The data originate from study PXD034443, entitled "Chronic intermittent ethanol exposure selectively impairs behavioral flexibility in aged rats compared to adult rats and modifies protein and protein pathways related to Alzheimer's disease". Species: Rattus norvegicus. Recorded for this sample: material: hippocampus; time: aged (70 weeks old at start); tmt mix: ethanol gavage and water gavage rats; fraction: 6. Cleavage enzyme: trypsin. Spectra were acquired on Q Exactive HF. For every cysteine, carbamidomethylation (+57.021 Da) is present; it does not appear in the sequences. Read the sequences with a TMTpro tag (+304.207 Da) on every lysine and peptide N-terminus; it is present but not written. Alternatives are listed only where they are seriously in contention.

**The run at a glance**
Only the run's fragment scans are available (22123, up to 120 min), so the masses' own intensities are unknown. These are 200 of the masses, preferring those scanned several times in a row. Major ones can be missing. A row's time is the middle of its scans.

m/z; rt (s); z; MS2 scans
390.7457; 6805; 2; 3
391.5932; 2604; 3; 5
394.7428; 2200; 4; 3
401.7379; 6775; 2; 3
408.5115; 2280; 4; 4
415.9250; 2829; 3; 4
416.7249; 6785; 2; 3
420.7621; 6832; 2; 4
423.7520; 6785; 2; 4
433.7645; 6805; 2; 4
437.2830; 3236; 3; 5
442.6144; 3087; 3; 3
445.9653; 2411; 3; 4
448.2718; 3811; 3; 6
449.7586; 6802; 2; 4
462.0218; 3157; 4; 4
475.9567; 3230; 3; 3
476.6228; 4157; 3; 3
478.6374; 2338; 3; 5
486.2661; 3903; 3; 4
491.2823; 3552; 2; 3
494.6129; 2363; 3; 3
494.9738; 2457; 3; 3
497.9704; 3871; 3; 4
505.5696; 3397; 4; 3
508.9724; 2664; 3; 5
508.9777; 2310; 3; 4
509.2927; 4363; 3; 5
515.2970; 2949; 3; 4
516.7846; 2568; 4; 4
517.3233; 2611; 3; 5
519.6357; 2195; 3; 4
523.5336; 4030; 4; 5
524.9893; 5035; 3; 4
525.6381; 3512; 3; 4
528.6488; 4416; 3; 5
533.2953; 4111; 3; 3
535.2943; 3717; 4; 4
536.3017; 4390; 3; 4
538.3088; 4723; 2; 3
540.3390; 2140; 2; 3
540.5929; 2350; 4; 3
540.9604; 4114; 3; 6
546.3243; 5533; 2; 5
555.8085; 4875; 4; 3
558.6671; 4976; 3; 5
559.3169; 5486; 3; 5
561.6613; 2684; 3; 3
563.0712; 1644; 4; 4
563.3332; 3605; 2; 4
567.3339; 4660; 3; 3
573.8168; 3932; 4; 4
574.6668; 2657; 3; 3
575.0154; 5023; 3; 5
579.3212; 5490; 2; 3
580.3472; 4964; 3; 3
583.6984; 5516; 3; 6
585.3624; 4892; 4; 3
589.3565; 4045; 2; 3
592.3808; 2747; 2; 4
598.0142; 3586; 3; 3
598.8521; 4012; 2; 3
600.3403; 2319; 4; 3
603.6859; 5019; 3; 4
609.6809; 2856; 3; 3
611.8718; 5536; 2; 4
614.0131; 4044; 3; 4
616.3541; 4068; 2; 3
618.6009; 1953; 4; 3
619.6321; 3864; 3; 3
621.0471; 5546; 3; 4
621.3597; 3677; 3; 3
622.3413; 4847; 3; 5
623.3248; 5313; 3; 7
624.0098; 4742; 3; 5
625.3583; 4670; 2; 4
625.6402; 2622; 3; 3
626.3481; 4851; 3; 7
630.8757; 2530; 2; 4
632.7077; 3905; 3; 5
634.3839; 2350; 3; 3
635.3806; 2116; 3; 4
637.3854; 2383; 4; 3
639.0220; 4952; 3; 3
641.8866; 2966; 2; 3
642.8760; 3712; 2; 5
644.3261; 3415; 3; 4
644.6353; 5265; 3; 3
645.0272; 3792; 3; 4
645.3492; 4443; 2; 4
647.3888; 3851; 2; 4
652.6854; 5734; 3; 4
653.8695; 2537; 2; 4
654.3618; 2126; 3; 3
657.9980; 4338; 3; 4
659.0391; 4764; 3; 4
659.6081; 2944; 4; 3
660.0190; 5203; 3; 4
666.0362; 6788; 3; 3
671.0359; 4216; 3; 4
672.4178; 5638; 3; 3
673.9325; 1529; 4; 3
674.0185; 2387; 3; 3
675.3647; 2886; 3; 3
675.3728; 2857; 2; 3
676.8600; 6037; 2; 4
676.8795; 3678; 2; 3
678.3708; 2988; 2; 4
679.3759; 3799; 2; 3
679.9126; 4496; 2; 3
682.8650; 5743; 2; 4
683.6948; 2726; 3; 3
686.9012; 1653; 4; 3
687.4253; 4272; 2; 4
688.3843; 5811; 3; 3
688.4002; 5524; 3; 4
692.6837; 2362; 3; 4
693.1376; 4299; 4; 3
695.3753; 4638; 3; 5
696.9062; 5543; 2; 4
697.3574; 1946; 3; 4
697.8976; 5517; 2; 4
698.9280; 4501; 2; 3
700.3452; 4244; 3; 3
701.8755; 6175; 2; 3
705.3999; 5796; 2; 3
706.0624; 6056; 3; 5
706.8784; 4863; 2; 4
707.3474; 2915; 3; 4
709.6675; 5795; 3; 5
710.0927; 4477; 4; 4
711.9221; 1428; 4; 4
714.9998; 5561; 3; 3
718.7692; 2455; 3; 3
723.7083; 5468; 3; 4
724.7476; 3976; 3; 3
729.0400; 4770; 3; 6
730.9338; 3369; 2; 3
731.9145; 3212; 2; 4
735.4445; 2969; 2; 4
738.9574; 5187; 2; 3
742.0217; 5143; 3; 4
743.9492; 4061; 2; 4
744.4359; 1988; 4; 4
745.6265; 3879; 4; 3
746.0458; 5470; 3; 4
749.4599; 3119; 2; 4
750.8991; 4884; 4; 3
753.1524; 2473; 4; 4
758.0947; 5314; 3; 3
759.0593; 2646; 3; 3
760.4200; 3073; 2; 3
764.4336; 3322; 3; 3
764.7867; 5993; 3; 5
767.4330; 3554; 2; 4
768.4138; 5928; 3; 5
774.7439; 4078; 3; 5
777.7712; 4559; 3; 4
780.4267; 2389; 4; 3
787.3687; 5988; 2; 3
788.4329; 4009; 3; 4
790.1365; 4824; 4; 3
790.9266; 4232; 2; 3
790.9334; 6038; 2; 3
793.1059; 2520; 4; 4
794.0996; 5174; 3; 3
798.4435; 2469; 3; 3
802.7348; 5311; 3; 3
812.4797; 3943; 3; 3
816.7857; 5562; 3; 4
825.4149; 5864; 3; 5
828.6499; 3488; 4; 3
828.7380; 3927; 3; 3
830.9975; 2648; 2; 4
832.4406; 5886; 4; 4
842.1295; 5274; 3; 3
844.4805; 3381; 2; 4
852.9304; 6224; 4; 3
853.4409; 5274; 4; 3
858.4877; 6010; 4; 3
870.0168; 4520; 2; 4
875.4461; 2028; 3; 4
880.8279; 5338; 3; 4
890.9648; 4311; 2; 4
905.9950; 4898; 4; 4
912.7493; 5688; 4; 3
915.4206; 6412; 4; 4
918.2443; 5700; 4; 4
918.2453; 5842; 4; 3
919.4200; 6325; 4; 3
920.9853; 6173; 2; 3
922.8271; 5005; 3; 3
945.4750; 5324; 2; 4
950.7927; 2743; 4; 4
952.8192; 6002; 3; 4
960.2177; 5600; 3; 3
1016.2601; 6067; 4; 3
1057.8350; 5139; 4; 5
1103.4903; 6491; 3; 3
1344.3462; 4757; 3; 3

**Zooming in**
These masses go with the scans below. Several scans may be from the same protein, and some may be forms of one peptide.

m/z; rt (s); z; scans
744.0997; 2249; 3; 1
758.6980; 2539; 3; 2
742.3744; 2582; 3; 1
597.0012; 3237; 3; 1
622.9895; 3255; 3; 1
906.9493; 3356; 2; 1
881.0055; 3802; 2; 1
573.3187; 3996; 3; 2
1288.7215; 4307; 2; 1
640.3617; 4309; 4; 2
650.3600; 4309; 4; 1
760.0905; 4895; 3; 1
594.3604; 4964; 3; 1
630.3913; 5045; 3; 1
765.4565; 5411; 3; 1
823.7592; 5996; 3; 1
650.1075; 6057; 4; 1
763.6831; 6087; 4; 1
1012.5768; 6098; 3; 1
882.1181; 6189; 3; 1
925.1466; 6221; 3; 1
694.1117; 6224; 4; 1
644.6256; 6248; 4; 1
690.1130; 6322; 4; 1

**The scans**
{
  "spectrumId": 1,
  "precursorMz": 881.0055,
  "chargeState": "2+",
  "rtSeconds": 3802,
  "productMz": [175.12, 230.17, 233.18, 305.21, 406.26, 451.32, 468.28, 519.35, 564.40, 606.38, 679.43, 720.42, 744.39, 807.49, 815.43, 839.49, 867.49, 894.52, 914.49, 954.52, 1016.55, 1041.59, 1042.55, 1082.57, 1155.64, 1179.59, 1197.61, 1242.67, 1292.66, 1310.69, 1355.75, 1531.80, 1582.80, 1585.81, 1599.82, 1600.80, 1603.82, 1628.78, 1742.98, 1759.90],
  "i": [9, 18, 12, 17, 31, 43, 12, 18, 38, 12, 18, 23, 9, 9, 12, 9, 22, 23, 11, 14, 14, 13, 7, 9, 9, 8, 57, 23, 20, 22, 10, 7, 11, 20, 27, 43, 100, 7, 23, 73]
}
Annotation:
y1	451.32
y2	564.40
y3	679.43
y4	807.49
y5	894.52
y6	1041.59
y7	1155.64
y8	1242.67
y9	1355.75
b1	406.26
b2	519.35
b3	606.38
b4	720.42
b5	867.49
b6	954.52
b8	1197.61
b9	1310.69
b8-18	1179.59
a5	839.49
tag ion	305.21
Call: TISNFSQDIK
Conf.: 0.99
Other contenders: -

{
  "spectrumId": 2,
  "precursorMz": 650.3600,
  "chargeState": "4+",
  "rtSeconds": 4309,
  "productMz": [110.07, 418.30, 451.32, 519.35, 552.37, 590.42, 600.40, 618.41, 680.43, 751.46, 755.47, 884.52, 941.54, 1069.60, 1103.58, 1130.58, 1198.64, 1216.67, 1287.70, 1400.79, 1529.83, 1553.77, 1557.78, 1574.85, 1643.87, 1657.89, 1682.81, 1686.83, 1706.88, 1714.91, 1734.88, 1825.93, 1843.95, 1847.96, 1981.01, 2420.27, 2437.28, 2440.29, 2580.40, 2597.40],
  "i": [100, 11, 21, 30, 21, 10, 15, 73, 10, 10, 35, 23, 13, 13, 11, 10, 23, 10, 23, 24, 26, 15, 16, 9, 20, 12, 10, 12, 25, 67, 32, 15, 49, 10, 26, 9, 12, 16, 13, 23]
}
Annotation: no ion series assigned
Call: no peptide assigned

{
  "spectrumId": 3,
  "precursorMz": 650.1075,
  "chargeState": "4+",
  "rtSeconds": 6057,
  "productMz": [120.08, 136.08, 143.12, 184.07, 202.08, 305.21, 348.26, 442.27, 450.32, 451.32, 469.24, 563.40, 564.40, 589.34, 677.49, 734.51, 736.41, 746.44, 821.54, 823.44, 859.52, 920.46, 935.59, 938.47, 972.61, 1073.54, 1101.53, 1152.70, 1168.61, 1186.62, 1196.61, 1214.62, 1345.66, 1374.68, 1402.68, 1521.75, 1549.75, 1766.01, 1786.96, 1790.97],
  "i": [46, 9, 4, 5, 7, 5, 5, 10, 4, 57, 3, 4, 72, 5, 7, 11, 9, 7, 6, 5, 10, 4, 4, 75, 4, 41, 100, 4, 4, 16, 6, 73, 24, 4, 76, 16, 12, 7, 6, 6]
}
Annotation:
y1	451.32
y2	564.40
y3	677.49
y4	734.51
y5	821.54
y6	935.59
b1	442.27
b2	589.34
b3	736.41
b4	823.44
b5	938.47
b6	1101.53
b7	1214.62
b8	1345.66
b9	1402.68
b10	1549.75
b5-18	920.46
b7-18	1196.61
a6	1073.54
a7	1186.62
a9	1374.68
a10	1521.75
internal-NS-18	184.07
internal-NS	202.08
imm(F)	120.08
imm(Y)	136.08
tag ion	305.21
Call: HFFSDYLMGFINSGILK
Conf.: 0.99
Other contenders: -

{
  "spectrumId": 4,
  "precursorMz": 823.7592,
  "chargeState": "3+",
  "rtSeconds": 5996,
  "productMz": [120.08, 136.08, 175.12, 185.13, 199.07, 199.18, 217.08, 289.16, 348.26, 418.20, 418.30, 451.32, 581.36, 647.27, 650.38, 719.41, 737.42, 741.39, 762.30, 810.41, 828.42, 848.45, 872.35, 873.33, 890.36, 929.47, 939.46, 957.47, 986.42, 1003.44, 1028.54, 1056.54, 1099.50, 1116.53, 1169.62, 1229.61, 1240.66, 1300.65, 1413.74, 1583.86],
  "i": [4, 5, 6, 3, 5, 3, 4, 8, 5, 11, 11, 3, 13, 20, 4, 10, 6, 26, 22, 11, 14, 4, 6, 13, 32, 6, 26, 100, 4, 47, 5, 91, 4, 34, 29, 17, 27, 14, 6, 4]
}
Annotation:
y1	175.12
y2	289.16
y3	418.20
y5	647.27
y6	762.30
y7	890.36
y8	1003.44
y9	1116.53
y10	1229.61
y11	1300.65
y12	1413.74
b1	418.30
b2	581.36
b3	741.39
b4	828.42
b5	957.47
b6	1056.54
b7	1169.62
b8	1240.66
y7-18	872.35
y7-17	873.33
y8-17	986.42
y9-17	1099.50
b4-18	810.41
b5-18	939.46
a5	929.47
a6	1028.54
internal-LA	185.13
internal-SE-18	199.07
internal-SE	217.08
imm(Y)	136.08
Call: LYCSEVLAILLQDNDENR
Conf.: 0.99
Other contenders: -

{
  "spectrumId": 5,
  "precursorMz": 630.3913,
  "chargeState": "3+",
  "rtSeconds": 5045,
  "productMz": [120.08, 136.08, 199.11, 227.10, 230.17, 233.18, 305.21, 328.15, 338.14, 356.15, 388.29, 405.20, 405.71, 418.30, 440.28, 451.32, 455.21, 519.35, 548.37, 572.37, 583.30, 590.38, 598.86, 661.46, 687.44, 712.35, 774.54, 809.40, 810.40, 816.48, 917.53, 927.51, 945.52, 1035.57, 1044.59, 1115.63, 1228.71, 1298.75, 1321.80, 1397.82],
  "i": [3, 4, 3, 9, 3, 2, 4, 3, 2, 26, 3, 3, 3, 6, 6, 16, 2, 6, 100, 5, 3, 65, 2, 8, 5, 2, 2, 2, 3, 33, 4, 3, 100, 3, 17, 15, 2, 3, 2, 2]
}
Annotation:
y1	451.32
y2	548.37
y3	661.46
y4	774.54
b1	418.30
b2	519.35
b3	590.38
b4	687.44
b5	816.48
b6	945.52
b7	1044.59
b8	1115.63
b9	1228.71
b3-18	572.37
b6-18	927.51
a6	917.53
internal-PE-28	199.11
internal-PE	227.10
internal-PEE-18	338.14
internal-PEE	356.15
internal-PEEV	455.21
tag ion	305.21
Call: LTAPEEVALLPK
Conf.: 0.99
Other contenders: -

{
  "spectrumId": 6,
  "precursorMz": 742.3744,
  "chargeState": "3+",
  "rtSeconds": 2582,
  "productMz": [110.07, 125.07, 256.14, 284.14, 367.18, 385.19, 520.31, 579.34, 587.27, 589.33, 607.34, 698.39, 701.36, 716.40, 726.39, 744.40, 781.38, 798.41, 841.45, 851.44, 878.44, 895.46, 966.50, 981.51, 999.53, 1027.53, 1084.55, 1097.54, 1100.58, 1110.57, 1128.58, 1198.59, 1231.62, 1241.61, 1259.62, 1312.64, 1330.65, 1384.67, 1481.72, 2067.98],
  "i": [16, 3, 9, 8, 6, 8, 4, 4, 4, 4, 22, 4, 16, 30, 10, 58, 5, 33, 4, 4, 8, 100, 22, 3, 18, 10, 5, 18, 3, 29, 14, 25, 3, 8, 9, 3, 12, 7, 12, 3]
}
Annotation:
y7	701.36
y8	798.41
y9	895.46
y10	966.50
y11	1097.54
y12	1198.59
y13	1384.67
y14	1481.72
b3	520.31
b4	607.34
b5	744.40
b6	841.45
b7	1027.53
b8	1128.58
b9	1259.62
b10	1330.65
y8-17	781.38
y9-17	878.44
b4-18	589.33
b5-18	726.39
b8-18	1110.57
b9-18	1241.61
b10-18	1312.64
a4	579.34
a5	716.40
a7	999.53
a8	1100.58
a9	1231.62
internal-PW-28	256.14
internal-PW	284.14
internal-PWT-18	367.18
internal-PWT	385.19
internal-PWTMA	587.27
imm(H)	110.07
Call: GTGSHPWTMAPPPGSTPSR
Conf.: 0.99
Other contenders: -

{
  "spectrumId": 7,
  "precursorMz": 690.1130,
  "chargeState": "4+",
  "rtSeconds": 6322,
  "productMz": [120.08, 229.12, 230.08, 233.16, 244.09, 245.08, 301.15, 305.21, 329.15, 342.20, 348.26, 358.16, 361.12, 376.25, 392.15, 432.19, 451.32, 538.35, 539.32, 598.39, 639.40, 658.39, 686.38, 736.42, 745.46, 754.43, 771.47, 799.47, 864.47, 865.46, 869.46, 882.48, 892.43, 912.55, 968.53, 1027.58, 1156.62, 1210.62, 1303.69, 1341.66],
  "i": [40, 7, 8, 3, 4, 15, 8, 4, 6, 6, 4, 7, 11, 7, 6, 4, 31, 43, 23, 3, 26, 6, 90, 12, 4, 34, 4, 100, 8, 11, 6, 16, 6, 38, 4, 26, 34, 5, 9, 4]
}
Annotation:
y1	451.32
y2	538.35
y3	639.40
y4	754.43
y5	882.48
y9	1210.62
y10	1341.66
b1	376.25
b2	539.32
b3	686.38
b4	799.47
b5	912.55
b6	1027.58
b7	1156.62
b8	1303.69
y4-18	736.42
y5-18	864.47
y5-17	865.46
a1	348.26
a3	658.39
a4	771.47
internal-LD	229.12
internal-GGD	230.08
internal-QD	244.09
internal-DE	245.08
internal-GGDV	329.15
internal-ILD	342.20
internal-LDE	358.16
internal-MGGD	361.12
internal-DEF	392.15
imm(F)	120.08
tag ion	305.21
Call: AYFILDEFLMGGDVQDTSK
Conf.: 0.99
Other contenders: -

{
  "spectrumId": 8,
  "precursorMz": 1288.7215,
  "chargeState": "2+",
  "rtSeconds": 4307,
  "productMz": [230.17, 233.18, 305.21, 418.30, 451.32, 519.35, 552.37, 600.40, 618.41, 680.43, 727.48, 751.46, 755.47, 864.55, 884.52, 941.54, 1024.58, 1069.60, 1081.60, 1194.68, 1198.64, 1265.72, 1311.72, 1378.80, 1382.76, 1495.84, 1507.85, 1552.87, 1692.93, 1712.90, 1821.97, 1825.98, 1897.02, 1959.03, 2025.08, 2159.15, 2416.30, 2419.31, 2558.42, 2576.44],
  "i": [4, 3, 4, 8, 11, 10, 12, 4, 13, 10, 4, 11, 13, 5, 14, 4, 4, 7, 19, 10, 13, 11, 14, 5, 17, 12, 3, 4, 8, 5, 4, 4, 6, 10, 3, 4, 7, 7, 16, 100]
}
Annotation:
y1	451.32
y2	552.37
y3	680.43
y4	751.46
y5	864.55
y6	1024.58
y7	1081.60
y8	1194.68
y9	1265.72
y10	1378.80
y11	1507.85
y13	1692.93
y14	1821.97
y15	1959.03
y17	2159.15
b1	418.30
b2	519.35
b3	618.41
b4	755.47
b5	884.52
b6	941.54
b7	1069.60
b8	1198.64
b9	1311.72
b10	1382.76
b11	1495.84
b12	1552.87
b13	1712.90
b14	1825.98
b15	1897.02
b16	2025.08
b3-18	600.40
a4	727.48
prec	2576.44
tag ion	305.21
Call: LTVHEGQELALGCLAQTK
Conf.: 0.99
Other contenders: -

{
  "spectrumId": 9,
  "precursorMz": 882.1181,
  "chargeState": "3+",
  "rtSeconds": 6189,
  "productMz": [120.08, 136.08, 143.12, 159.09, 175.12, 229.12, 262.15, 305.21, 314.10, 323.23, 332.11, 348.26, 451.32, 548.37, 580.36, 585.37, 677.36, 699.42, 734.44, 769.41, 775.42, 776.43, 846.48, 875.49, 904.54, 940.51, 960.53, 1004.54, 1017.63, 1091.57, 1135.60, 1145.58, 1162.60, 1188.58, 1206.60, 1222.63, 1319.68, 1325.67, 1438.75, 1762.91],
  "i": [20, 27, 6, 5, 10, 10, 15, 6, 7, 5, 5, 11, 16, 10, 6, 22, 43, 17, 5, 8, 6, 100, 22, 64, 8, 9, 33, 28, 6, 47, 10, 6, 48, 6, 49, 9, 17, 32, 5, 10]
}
Annotation:
y1	175.12
y2	262.15
y5	585.37
y6	699.42
y7	846.48
y8	960.53
y10	1162.60
y11	1325.67
y12	1438.75
b3	677.36
b4	776.43
b5	875.49
b6	1004.54
b7	1091.57
b8	1206.60
b9	1319.68
y10-17	1145.58
b8-18	1188.58
internal-EV	229.12
internal-ESD-18	314.10
internal-ESD	332.11
imm(F)	120.08
imm(Y)	136.08
imm(W)	159.09
tag ion	305.21
Call: GWEVVESDLYAMNFNPLISR
Conf.: 0.99
Other contenders: -

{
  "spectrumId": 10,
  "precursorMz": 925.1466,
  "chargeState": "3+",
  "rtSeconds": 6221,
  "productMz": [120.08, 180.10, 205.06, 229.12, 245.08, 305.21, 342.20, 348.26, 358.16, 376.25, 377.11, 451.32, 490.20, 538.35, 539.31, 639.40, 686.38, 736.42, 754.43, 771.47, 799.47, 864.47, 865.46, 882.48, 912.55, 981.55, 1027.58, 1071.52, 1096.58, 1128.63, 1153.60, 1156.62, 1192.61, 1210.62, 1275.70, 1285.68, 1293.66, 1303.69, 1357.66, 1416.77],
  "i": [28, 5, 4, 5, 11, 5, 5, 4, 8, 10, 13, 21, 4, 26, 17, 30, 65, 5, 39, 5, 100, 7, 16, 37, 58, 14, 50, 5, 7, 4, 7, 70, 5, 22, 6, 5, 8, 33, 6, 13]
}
Against scan 7, the neutral mass is about 16.00 Da heavier. The peaks in common include that scan's b7, b8, y1, y2, y3, y4, y5 and y9. Shifted by that mass: that scan's y10 to 1357.66.
Annotation:
y1	451.32
y2	538.35
y3	639.40
y4	754.43
y5	882.48
y6	981.55
y7	1096.58
y8	1153.60
y9	1210.62
y10	1357.66
b1	376.25
b2	539.31
b3	686.38
b4	799.47
b5	912.55
b6	1027.58
b7	1156.62
b8	1303.69
b9	1416.77
y4-18	736.42
y5-18	864.47
y5-17	865.46
y9-18	1192.61
y10-64	1293.66
b8-18	1285.68
a1	348.26
a4	771.47
a7	1128.63
a8	1275.70
internal-M(+15.99)G	205.06
internal-LD	229.12
internal-DE	245.08
internal-ILD	342.20
internal-LDE	358.16
internal-M(+15.99)GGD	377.11
imm(F)	120.08
tag ion	305.21
Call: AYFILDEFLM(+15.99)GGDVQDTSK
Conf.: 0.99
Other contenders: -

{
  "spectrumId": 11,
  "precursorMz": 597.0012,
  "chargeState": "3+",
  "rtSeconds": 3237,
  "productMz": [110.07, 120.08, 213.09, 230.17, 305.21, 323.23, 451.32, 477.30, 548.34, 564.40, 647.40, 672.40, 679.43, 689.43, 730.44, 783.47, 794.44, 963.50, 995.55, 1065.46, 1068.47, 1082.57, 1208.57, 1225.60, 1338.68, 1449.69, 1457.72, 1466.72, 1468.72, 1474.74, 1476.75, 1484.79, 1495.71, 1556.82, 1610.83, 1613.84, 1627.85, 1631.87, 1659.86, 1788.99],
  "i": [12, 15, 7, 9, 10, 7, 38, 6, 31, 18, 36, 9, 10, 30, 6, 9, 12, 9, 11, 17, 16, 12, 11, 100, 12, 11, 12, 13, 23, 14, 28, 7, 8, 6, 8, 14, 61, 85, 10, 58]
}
Annotation:
y1	451.32
y2	564.40
y3	679.43
b3	689.43
b5	963.50
b7	1225.60
b8	1338.68
b3-17	672.40
b7-17	1208.57
prec	1788.99
imm(F)	120.08
tag ion	305.21
Call: RLDCNFDIK
Conf.: 0.99
Other contenders: -

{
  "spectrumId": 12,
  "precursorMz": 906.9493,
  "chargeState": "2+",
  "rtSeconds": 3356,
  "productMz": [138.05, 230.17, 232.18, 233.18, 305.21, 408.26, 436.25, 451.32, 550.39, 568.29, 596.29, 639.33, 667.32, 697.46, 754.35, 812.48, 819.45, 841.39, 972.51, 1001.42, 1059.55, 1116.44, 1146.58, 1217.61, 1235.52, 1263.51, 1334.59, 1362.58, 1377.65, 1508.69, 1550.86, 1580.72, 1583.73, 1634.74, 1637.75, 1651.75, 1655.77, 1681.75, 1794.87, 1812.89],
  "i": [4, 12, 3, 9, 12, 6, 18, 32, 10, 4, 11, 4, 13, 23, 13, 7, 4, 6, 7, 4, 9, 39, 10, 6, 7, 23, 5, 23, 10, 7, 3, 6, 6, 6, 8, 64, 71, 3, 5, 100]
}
Annotation:
y1	451.32
y2	550.39
y3	697.46
y4	812.48
y5	972.51
y6	1059.55
y7	1146.58
y8	1217.61
y9	1377.65
b1	436.25
b2	596.29
b3	667.32
b4	754.35
b5	841.39
b6	1001.42
b7	1116.44
b8	1263.51
b9	1362.58
a1	408.26
a2	568.29
a3	639.33
a8	1235.52
a9	1334.59
prec	1812.89
tag ion	305.21
Call: MCASSCDFVK
Conf.: 0.99
Other contenders: -

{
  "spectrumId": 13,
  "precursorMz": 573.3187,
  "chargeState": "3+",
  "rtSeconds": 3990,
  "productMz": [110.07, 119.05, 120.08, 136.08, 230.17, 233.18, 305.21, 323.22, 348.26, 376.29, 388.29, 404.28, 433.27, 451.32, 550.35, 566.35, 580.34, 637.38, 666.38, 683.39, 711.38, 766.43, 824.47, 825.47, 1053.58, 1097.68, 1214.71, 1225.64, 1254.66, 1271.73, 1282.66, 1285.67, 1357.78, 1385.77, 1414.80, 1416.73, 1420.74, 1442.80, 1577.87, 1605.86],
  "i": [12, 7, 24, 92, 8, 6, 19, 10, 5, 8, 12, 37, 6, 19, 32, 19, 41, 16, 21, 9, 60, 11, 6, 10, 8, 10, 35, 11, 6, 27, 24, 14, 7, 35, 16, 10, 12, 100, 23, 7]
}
Annotation:
y1	451.32
y2	566.35
y3	637.38
y4	766.43
y8	1285.67
b2	433.27
b3	580.34
b4	711.38
b5	824.47
a1	348.26
a4	683.39
imm(F)	120.08
tag ion	305.21
Call: AGFMLQEADK
Conf.: 0.99
Other contenders: -

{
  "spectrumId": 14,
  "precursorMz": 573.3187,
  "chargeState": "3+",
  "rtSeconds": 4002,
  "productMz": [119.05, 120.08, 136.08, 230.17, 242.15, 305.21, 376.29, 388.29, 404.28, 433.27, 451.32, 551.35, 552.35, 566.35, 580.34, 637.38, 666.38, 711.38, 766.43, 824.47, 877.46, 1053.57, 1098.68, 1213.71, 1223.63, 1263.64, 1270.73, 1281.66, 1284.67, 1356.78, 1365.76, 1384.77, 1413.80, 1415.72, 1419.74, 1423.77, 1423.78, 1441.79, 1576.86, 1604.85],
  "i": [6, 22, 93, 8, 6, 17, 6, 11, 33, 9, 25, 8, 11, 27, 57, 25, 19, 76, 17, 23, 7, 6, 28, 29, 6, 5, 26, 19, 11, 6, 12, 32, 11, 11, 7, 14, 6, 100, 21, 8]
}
The same precursor as scan 13 and at about the same time. Shared peaks include that scan's b2, b3, b4, b5, y1, y2, y3 and y4.
Annotation:
y1	451.32
y2	566.35
y3	637.38
y4	766.43
b2	433.27
b3	580.34
b4	711.38
b5	824.47
y5-17	877.46
a3	552.35
imm(F)	120.08
tag ion	305.21
Call: AGFMLQEADK
Conf.: 0.99
Other contenders: -

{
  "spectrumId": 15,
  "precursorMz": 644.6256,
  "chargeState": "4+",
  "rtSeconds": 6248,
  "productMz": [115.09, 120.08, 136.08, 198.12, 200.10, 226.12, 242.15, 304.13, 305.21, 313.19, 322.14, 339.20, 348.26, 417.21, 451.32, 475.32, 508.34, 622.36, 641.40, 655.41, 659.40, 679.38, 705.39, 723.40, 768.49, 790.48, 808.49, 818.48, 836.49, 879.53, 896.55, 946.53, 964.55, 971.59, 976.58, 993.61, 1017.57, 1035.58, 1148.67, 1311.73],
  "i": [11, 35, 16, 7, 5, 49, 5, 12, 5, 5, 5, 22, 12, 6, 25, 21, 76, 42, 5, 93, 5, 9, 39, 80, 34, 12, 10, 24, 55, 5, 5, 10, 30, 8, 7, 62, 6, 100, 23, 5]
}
Annotation:
y1	451.32
y2	508.34
y3	655.41
y4	768.49
y5	896.55
y6	993.61
b2	475.32
b3	622.36
b4	723.40
b5	836.49
b6	964.55
b7	1035.58
b8	1148.67
b9	1311.73
y5-17	879.53
y6-17	976.58
b4-64	659.40
b4-18	705.39
b5-18	818.48
b6-18	946.53
b7-64	971.59
b7-18	1017.57
a5	808.49
internal-PQ-28	198.12
internal-QA	200.10
internal-PQ	226.12
internal-LQ	242.15
internal-YGT-18	304.13
internal-LQA	313.19
internal-YGT	322.14
internal-IPQ	339.20
imm(F)	120.08
imm(Y)	136.08
tag ion	305.21
Call: GLM(+15.99)TLQALYGTIPQIFGK
Conf.: 0.99
Other contenders: -

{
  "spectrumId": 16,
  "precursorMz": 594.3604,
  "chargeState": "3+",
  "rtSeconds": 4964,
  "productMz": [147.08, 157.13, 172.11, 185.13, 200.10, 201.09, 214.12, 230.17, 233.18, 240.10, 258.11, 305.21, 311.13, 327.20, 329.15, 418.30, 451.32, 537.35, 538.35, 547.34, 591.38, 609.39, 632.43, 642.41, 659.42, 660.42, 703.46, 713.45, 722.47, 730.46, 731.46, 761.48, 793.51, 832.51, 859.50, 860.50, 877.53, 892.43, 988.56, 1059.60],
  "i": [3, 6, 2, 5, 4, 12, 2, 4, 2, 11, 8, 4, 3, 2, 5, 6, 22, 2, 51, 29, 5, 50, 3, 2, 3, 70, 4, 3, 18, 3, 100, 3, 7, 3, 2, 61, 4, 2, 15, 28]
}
Annotation:
y1	451.32
y2	538.35
y3	609.39
y4	722.47
y5	793.51
b1	418.30
b2	547.34
b3	660.42
b4	731.46
b5	860.50
b6	988.56
b7	1059.60
y3-18	591.38
b3-18	642.41
b4-18	713.45
a3	632.43
a4	703.46
a5	832.51
internal-LA-28	157.13
internal-QA-28	172.11
internal-LA	185.13
internal-QA	200.10
internal-AE	201.09
internal-EQ-18	240.10
internal-EQ	258.11
internal-AEQ-18	311.13
internal-AEQ	329.15
tag ion	305.21
Call: LELAEQALASK
Conf.: 0.99
Other contenders: -

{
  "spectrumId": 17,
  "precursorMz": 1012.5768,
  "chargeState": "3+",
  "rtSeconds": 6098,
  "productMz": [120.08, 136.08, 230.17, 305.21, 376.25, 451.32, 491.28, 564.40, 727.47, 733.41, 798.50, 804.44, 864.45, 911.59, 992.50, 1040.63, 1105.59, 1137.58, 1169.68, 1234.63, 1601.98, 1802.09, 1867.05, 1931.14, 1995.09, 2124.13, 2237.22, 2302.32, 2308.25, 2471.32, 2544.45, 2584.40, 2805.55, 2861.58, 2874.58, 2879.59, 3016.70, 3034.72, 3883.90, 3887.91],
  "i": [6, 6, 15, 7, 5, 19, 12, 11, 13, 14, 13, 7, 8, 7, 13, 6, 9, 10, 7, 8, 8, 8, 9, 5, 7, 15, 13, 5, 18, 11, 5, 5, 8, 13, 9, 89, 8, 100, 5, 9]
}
Annotation:
y1	451.32
y2	564.40
y3	727.47
y4	798.50
y5	911.59
y6	1040.63
y7	1169.68
y8	1601.98
y10	1802.09
y11	1931.14
b1	376.25
b2	491.28
b4	733.41
b5	864.45
b6	992.50
b7	1105.59
b8	1234.63
b11	1867.05
imm(Y)	136.08
tag ion	305.21
Call: ADLEMQIESLKEELAYLK
Conf.: 0.99
Other contenders: -

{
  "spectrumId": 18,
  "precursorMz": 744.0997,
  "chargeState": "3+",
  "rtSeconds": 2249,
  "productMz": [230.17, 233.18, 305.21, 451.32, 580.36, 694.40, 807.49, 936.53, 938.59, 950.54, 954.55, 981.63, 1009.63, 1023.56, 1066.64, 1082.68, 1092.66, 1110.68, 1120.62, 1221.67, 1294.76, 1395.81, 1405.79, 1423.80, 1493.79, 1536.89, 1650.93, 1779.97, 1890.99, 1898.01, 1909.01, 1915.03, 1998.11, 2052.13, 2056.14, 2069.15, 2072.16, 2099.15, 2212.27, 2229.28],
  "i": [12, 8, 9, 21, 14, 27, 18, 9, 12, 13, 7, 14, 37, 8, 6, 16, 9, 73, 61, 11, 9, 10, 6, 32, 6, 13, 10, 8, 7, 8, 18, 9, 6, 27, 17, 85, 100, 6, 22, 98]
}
Annotation:
y1	451.32
y2	580.36
y3	694.40
y4	807.49
y5	936.53
y6	1023.56
y7	1120.62
y8	1221.67
y11	1493.79
b3	938.59
b4	1009.63
b5	1110.68
b7	1294.76
b8	1423.80
b9	1536.89
b10	1650.93
b11	1779.97
b5-18	1092.66
b8-18	1405.79
a4	981.63
a5	1082.68
a8	1395.81
tag ion	305.21
Call: KNSATPSELNEK
Conf.: 0.99
Other contenders: -

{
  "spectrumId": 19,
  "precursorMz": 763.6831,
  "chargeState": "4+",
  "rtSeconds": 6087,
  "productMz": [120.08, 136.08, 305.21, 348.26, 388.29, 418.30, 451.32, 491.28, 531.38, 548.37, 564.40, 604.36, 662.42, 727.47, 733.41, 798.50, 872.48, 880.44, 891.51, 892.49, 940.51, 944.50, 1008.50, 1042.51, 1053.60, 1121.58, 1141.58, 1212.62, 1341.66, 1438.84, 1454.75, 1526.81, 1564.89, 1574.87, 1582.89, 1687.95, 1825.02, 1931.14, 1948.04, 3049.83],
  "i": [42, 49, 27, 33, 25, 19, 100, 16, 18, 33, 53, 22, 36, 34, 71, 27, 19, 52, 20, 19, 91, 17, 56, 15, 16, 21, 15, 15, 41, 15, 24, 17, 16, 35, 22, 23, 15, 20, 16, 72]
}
Against scan 17, this peptide measures about 15.99 Da heavier. Recurring here: scan 17's b2, b4, y1, y2, y3, y4 and y11. Moved by the same mass: scan 17's b5 to 880.44, b6 to 1008.50, b7 to 1121.58.
Annotation:
y1	451.32
y2	564.40
y3	727.47
y4	798.50
y11	1931.14
b2	491.28
b3	604.36
b4	733.41
b5	880.44
b6	1008.50
b7	1121.58
b6-64	944.50
a1	348.26
imm(Y)	136.08
tag ion	305.21
Call: ADLEM(+15.99)QIESLKEELAYLK
Conf.: 0.99
Other contenders: -

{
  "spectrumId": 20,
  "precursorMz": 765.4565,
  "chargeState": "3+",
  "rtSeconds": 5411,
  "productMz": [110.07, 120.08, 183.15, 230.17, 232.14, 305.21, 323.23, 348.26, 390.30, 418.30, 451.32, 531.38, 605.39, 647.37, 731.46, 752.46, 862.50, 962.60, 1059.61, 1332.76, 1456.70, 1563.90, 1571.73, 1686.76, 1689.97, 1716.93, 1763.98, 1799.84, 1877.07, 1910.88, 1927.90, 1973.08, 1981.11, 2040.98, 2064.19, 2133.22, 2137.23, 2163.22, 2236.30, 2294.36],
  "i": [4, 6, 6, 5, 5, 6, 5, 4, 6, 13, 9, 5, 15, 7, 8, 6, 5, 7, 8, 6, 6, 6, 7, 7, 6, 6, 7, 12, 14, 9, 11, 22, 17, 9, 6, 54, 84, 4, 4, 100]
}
Annotation:
y1	451.32
y3	605.39
y4	752.46
y6	962.60
y11	1563.90
y13	1763.98
y14	1877.07
b1	418.30
b2	531.38
b4	731.46
b5	862.50
b9	1332.76
b12	1689.97
a1	390.30
prec	2294.36
imm(F)	120.08
tag ion	305.21
Call: ILAEMLSNRPIFPGK
Conf.: 0.99
Other contenders: -

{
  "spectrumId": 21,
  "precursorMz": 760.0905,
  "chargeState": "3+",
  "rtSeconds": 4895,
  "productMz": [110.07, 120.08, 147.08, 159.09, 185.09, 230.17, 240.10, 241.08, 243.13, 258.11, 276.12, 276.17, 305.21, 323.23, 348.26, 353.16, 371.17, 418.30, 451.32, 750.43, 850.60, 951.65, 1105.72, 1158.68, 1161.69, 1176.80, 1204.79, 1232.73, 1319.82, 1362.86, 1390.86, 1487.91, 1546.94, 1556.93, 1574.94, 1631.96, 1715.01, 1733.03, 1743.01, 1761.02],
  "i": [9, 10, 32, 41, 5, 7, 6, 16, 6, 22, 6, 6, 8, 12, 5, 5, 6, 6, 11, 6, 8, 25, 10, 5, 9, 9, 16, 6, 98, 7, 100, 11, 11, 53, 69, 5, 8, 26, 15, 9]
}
Annotation:
y1	147.08
y2	276.12
b1	418.30
b2	850.60
b3	951.65
b5	1105.72
b6	1204.79
b7	1319.82
b8	1390.86
b9	1487.91
b10	1574.94
b11	1761.02
y2-18	258.11
b10-18	1556.93
b11-18	1743.01
a6	1176.80
a8	1362.86
a10	1546.94
a11	1733.03
internal-PS	185.09
internal-LE	243.13
internal-PSW-18	353.16
internal-PSW	371.17
imm(W)	159.09
tag ion	305.21
Call: LKTPGVDAPSWLEEQ
Conf.: 0.99
Other contenders: -

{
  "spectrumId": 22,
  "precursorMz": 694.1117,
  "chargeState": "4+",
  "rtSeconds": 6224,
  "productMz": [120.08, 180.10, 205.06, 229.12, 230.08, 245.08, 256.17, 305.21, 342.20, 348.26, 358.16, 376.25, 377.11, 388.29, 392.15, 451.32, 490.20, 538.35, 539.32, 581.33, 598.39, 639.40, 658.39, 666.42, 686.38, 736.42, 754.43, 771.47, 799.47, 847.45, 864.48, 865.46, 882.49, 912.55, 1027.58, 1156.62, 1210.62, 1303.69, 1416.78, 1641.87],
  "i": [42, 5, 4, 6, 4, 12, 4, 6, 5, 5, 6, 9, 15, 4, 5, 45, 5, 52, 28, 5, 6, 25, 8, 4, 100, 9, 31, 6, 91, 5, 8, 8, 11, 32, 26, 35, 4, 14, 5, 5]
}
Same neutral mass as scan 10, at another charge and at about the same time. The peaks in common include that scan's b8, b9, y1, y2, y3, y4, y5 and y9.
Annotation:
y1	451.32
y2	538.35
y3	639.40
y4	754.43
y5	882.49
y9	1210.62
b1	376.25
b2	539.32
b3	686.38
b4	799.47
b5	912.55
b6	1027.58
b7	1156.62
b8	1303.69
b9	1416.78
y4-18	736.42
y5-18	864.48
y5-17	865.46
a1	348.26
a3	658.39
a4	771.47
internal-M(+15.99)G	205.06
internal-LD	229.12
internal-GGD	230.08
internal-DE	245.08
internal-ILD	342.20
internal-LDE	358.16
internal-M(+15.99)GGD	377.11
internal-DEF	392.15
imm(F)	120.08
tag ion	305.21
Call: AYFILDEFLM(+15.99)GGDVQDTSK
Conf.: 0.99
Other contenders: -

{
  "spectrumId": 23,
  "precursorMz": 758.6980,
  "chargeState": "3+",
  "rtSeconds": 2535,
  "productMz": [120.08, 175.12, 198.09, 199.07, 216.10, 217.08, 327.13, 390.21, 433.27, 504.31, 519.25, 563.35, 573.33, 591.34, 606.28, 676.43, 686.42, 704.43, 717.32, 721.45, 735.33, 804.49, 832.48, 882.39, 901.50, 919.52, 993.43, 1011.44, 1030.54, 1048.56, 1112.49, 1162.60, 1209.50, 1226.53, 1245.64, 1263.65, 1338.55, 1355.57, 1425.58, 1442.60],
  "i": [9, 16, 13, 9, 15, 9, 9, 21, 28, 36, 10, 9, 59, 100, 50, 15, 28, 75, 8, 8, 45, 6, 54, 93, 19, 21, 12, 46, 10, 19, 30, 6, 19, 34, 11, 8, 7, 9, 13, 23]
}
Annotation:
y1	175.12
y3	390.21
y4	519.25
y5	606.28
y6	735.33
y7	882.39
y8	1011.44
y9	1112.49
y10	1226.53
y11	1355.57
y12	1442.60
b1	433.27
b2	504.31
b3	591.34
b4	704.43
b5	832.48
b6	919.52
b7	1048.56
b8	1162.60
b9	1263.65
y6-18	717.32
y8-18	993.43
y10-17	1209.50
y11-17	1338.55
y12-17	1425.58
b3-18	573.33
b4-18	686.42
b6-18	901.50
b7-18	1030.54
b9-18	1245.64
a3	563.35
a4	676.43
a5	804.49
internal-QS-18	198.09
internal-SE-18	199.07
internal-QS	216.10
internal-SE	217.08
imm(F)	120.08
Call: QASLQSENTEFESESQR
Conf.: 0.99
Other contenders: -

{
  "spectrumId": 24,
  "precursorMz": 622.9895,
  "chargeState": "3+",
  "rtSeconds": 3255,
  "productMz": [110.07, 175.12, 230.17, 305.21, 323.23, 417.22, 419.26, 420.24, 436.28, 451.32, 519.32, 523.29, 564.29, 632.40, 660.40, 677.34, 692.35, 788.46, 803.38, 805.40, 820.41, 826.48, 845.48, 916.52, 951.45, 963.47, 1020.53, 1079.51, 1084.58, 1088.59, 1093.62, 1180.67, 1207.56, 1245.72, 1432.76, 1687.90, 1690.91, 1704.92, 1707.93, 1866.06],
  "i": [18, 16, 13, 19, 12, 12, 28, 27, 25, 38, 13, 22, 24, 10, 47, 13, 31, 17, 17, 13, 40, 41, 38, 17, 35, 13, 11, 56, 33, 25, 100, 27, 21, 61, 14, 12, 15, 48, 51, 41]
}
Annotation:
y1	175.12
y3	417.22
y4	564.29
y5	692.35
y6	820.41
y7	951.45
y9	1079.51
y10	1207.56
b1	419.26
b3	660.40
b4	788.46
b5	845.48
b6	916.52
y6-17	803.38
a2	519.32
a3	632.40
tag ion	305.21
Call: NQLQGAMQQFNQR
Conf.: 0.99
Other contenders: -

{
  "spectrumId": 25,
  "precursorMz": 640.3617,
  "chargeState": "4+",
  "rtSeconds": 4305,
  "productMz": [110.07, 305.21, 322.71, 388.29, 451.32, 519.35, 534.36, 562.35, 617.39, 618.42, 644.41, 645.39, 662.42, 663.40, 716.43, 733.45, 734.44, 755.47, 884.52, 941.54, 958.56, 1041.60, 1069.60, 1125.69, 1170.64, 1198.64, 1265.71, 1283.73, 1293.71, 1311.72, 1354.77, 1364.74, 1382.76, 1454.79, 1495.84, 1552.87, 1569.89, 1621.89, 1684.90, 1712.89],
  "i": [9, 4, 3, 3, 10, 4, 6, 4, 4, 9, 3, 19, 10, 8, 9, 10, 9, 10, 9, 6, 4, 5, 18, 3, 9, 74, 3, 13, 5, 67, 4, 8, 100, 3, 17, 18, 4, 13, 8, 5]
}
Relative to scan 8, the neutral mass is about 18.01 Da lighter. Recurring here: scan 8's b7, b8, b9, b10, b11, b12, b13 and y1. Moved by the same mass: that scan's y2 to 534.36, y3 to 662.42, y4 to 733.45.
Annotation:
y1	451.32
y2	534.36
y3	662.42
y4	733.45
b2	519.35
b3	618.42
b4	755.47
b5	884.52
b6	941.54
b7	1069.60
b8	1198.64
b9	1311.72
b10	1382.76
b11	1495.84
b12	1552.87
b13	1712.89
y3-18	644.41
y3-17	645.39
y3-18^2	322.71
y4-17	716.43
b9-18	1293.71
b10-18	1364.74
a7	1041.60
a8	1170.64
a9	1283.73
a10	1354.77
a13	1684.90
imm(H)	110.07
tag ion	305.21
Call: LTVHEGQELALGCLAQT(-18.01)K
Conf.: 0.90
Other contenders: -

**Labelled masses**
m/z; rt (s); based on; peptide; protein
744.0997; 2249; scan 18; KNSATPSELNEK; Optn
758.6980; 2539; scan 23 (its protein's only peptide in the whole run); QASLQSENTEFESESQR; Mia2 (rests on one peptide)
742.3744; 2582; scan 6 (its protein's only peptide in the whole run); GTGSHPWTMAPPPGSTPSR; Msi1 (rests on one peptide)
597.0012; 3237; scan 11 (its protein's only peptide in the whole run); RLDCNFDIK; Rnf13 (rests on one peptide)
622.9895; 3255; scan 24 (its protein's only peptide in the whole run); NQLQGAMQQFNQR; Wwp1 (rests on one peptide)
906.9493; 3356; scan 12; MCASSCDFVK; Ly6h
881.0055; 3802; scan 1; TISNFSQDIK; Pls1
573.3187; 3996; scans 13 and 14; AGFMLQEADK; Pls1
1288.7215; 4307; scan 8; LTVHEGQELALGCLAQTK; Igsf8
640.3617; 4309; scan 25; LTVHEGQELALGCLAQT(-18.01)K; Igsf8
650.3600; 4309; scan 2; unlabelled; -
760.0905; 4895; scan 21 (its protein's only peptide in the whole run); LKTPGVDAPSWLEEQ; Arfip1 (rests on one peptide)
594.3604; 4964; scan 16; LELAEQALASK; Optn
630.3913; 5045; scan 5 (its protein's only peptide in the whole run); LTAPEEVALLPK; Mthfs (rests on one peptide)
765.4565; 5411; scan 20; ILAEMLSNRPIFPGK; Mapk1 (or a close relative)
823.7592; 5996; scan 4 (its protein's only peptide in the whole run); LYCSEVLAILLQDNDENR; Ctnnbl1 (rests on one peptide)
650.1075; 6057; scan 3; HFFSDYLMGFINSGILK; Ly6h
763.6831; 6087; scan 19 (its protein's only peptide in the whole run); ADLEM(+15.99)QIESLKEELAYLK; Krt14 (or a close relative), a contaminant (rests on one peptide)
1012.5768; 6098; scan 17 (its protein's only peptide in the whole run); ADLEMQIESLKEELAYLK; Krt14 (or a close relative), a contaminant (rests on one peptide)
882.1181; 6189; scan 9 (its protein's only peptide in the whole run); GWEVVESDLYAMNFNPLISR; Nqo1 (rests on one peptide)
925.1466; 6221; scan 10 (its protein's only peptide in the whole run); AYFILDEFLM(+15.99)GGDVQDTSK; Ap1s1 (rests on one peptide)
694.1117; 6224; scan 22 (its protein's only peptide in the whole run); AYFILDEFLM(+15.99)GGDVQDTSK; Ap1s1 (rests on one peptide)
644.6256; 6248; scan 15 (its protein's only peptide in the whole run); GLM(+15.99)TLQALYGTIPQIFGK; Vps33a (rests on one peptide)
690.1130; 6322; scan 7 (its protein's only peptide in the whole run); AYFILDEFLMGGDVQDTSK; Ap1s1 (rests on one peptide)

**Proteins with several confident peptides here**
- Scans 1, 13 and 14: 2 peptides of Plastin 1 (Pls1, A0A0G2QC04). These scans cover residues 287-296 and 336-345 of its 637 residues.
- Scans 3 and 12: 2 peptides of Lymphocyte antigen 6H (Ly6h, F1LNW6). These scans cover residues 253-262 and 264-280 of its 321 residues.
- Scans 16 and 18: 2 peptides of Optineurin (Optn, Q8R5M4). These scans cover residues 344-355 and 434-444 of its 585 residues.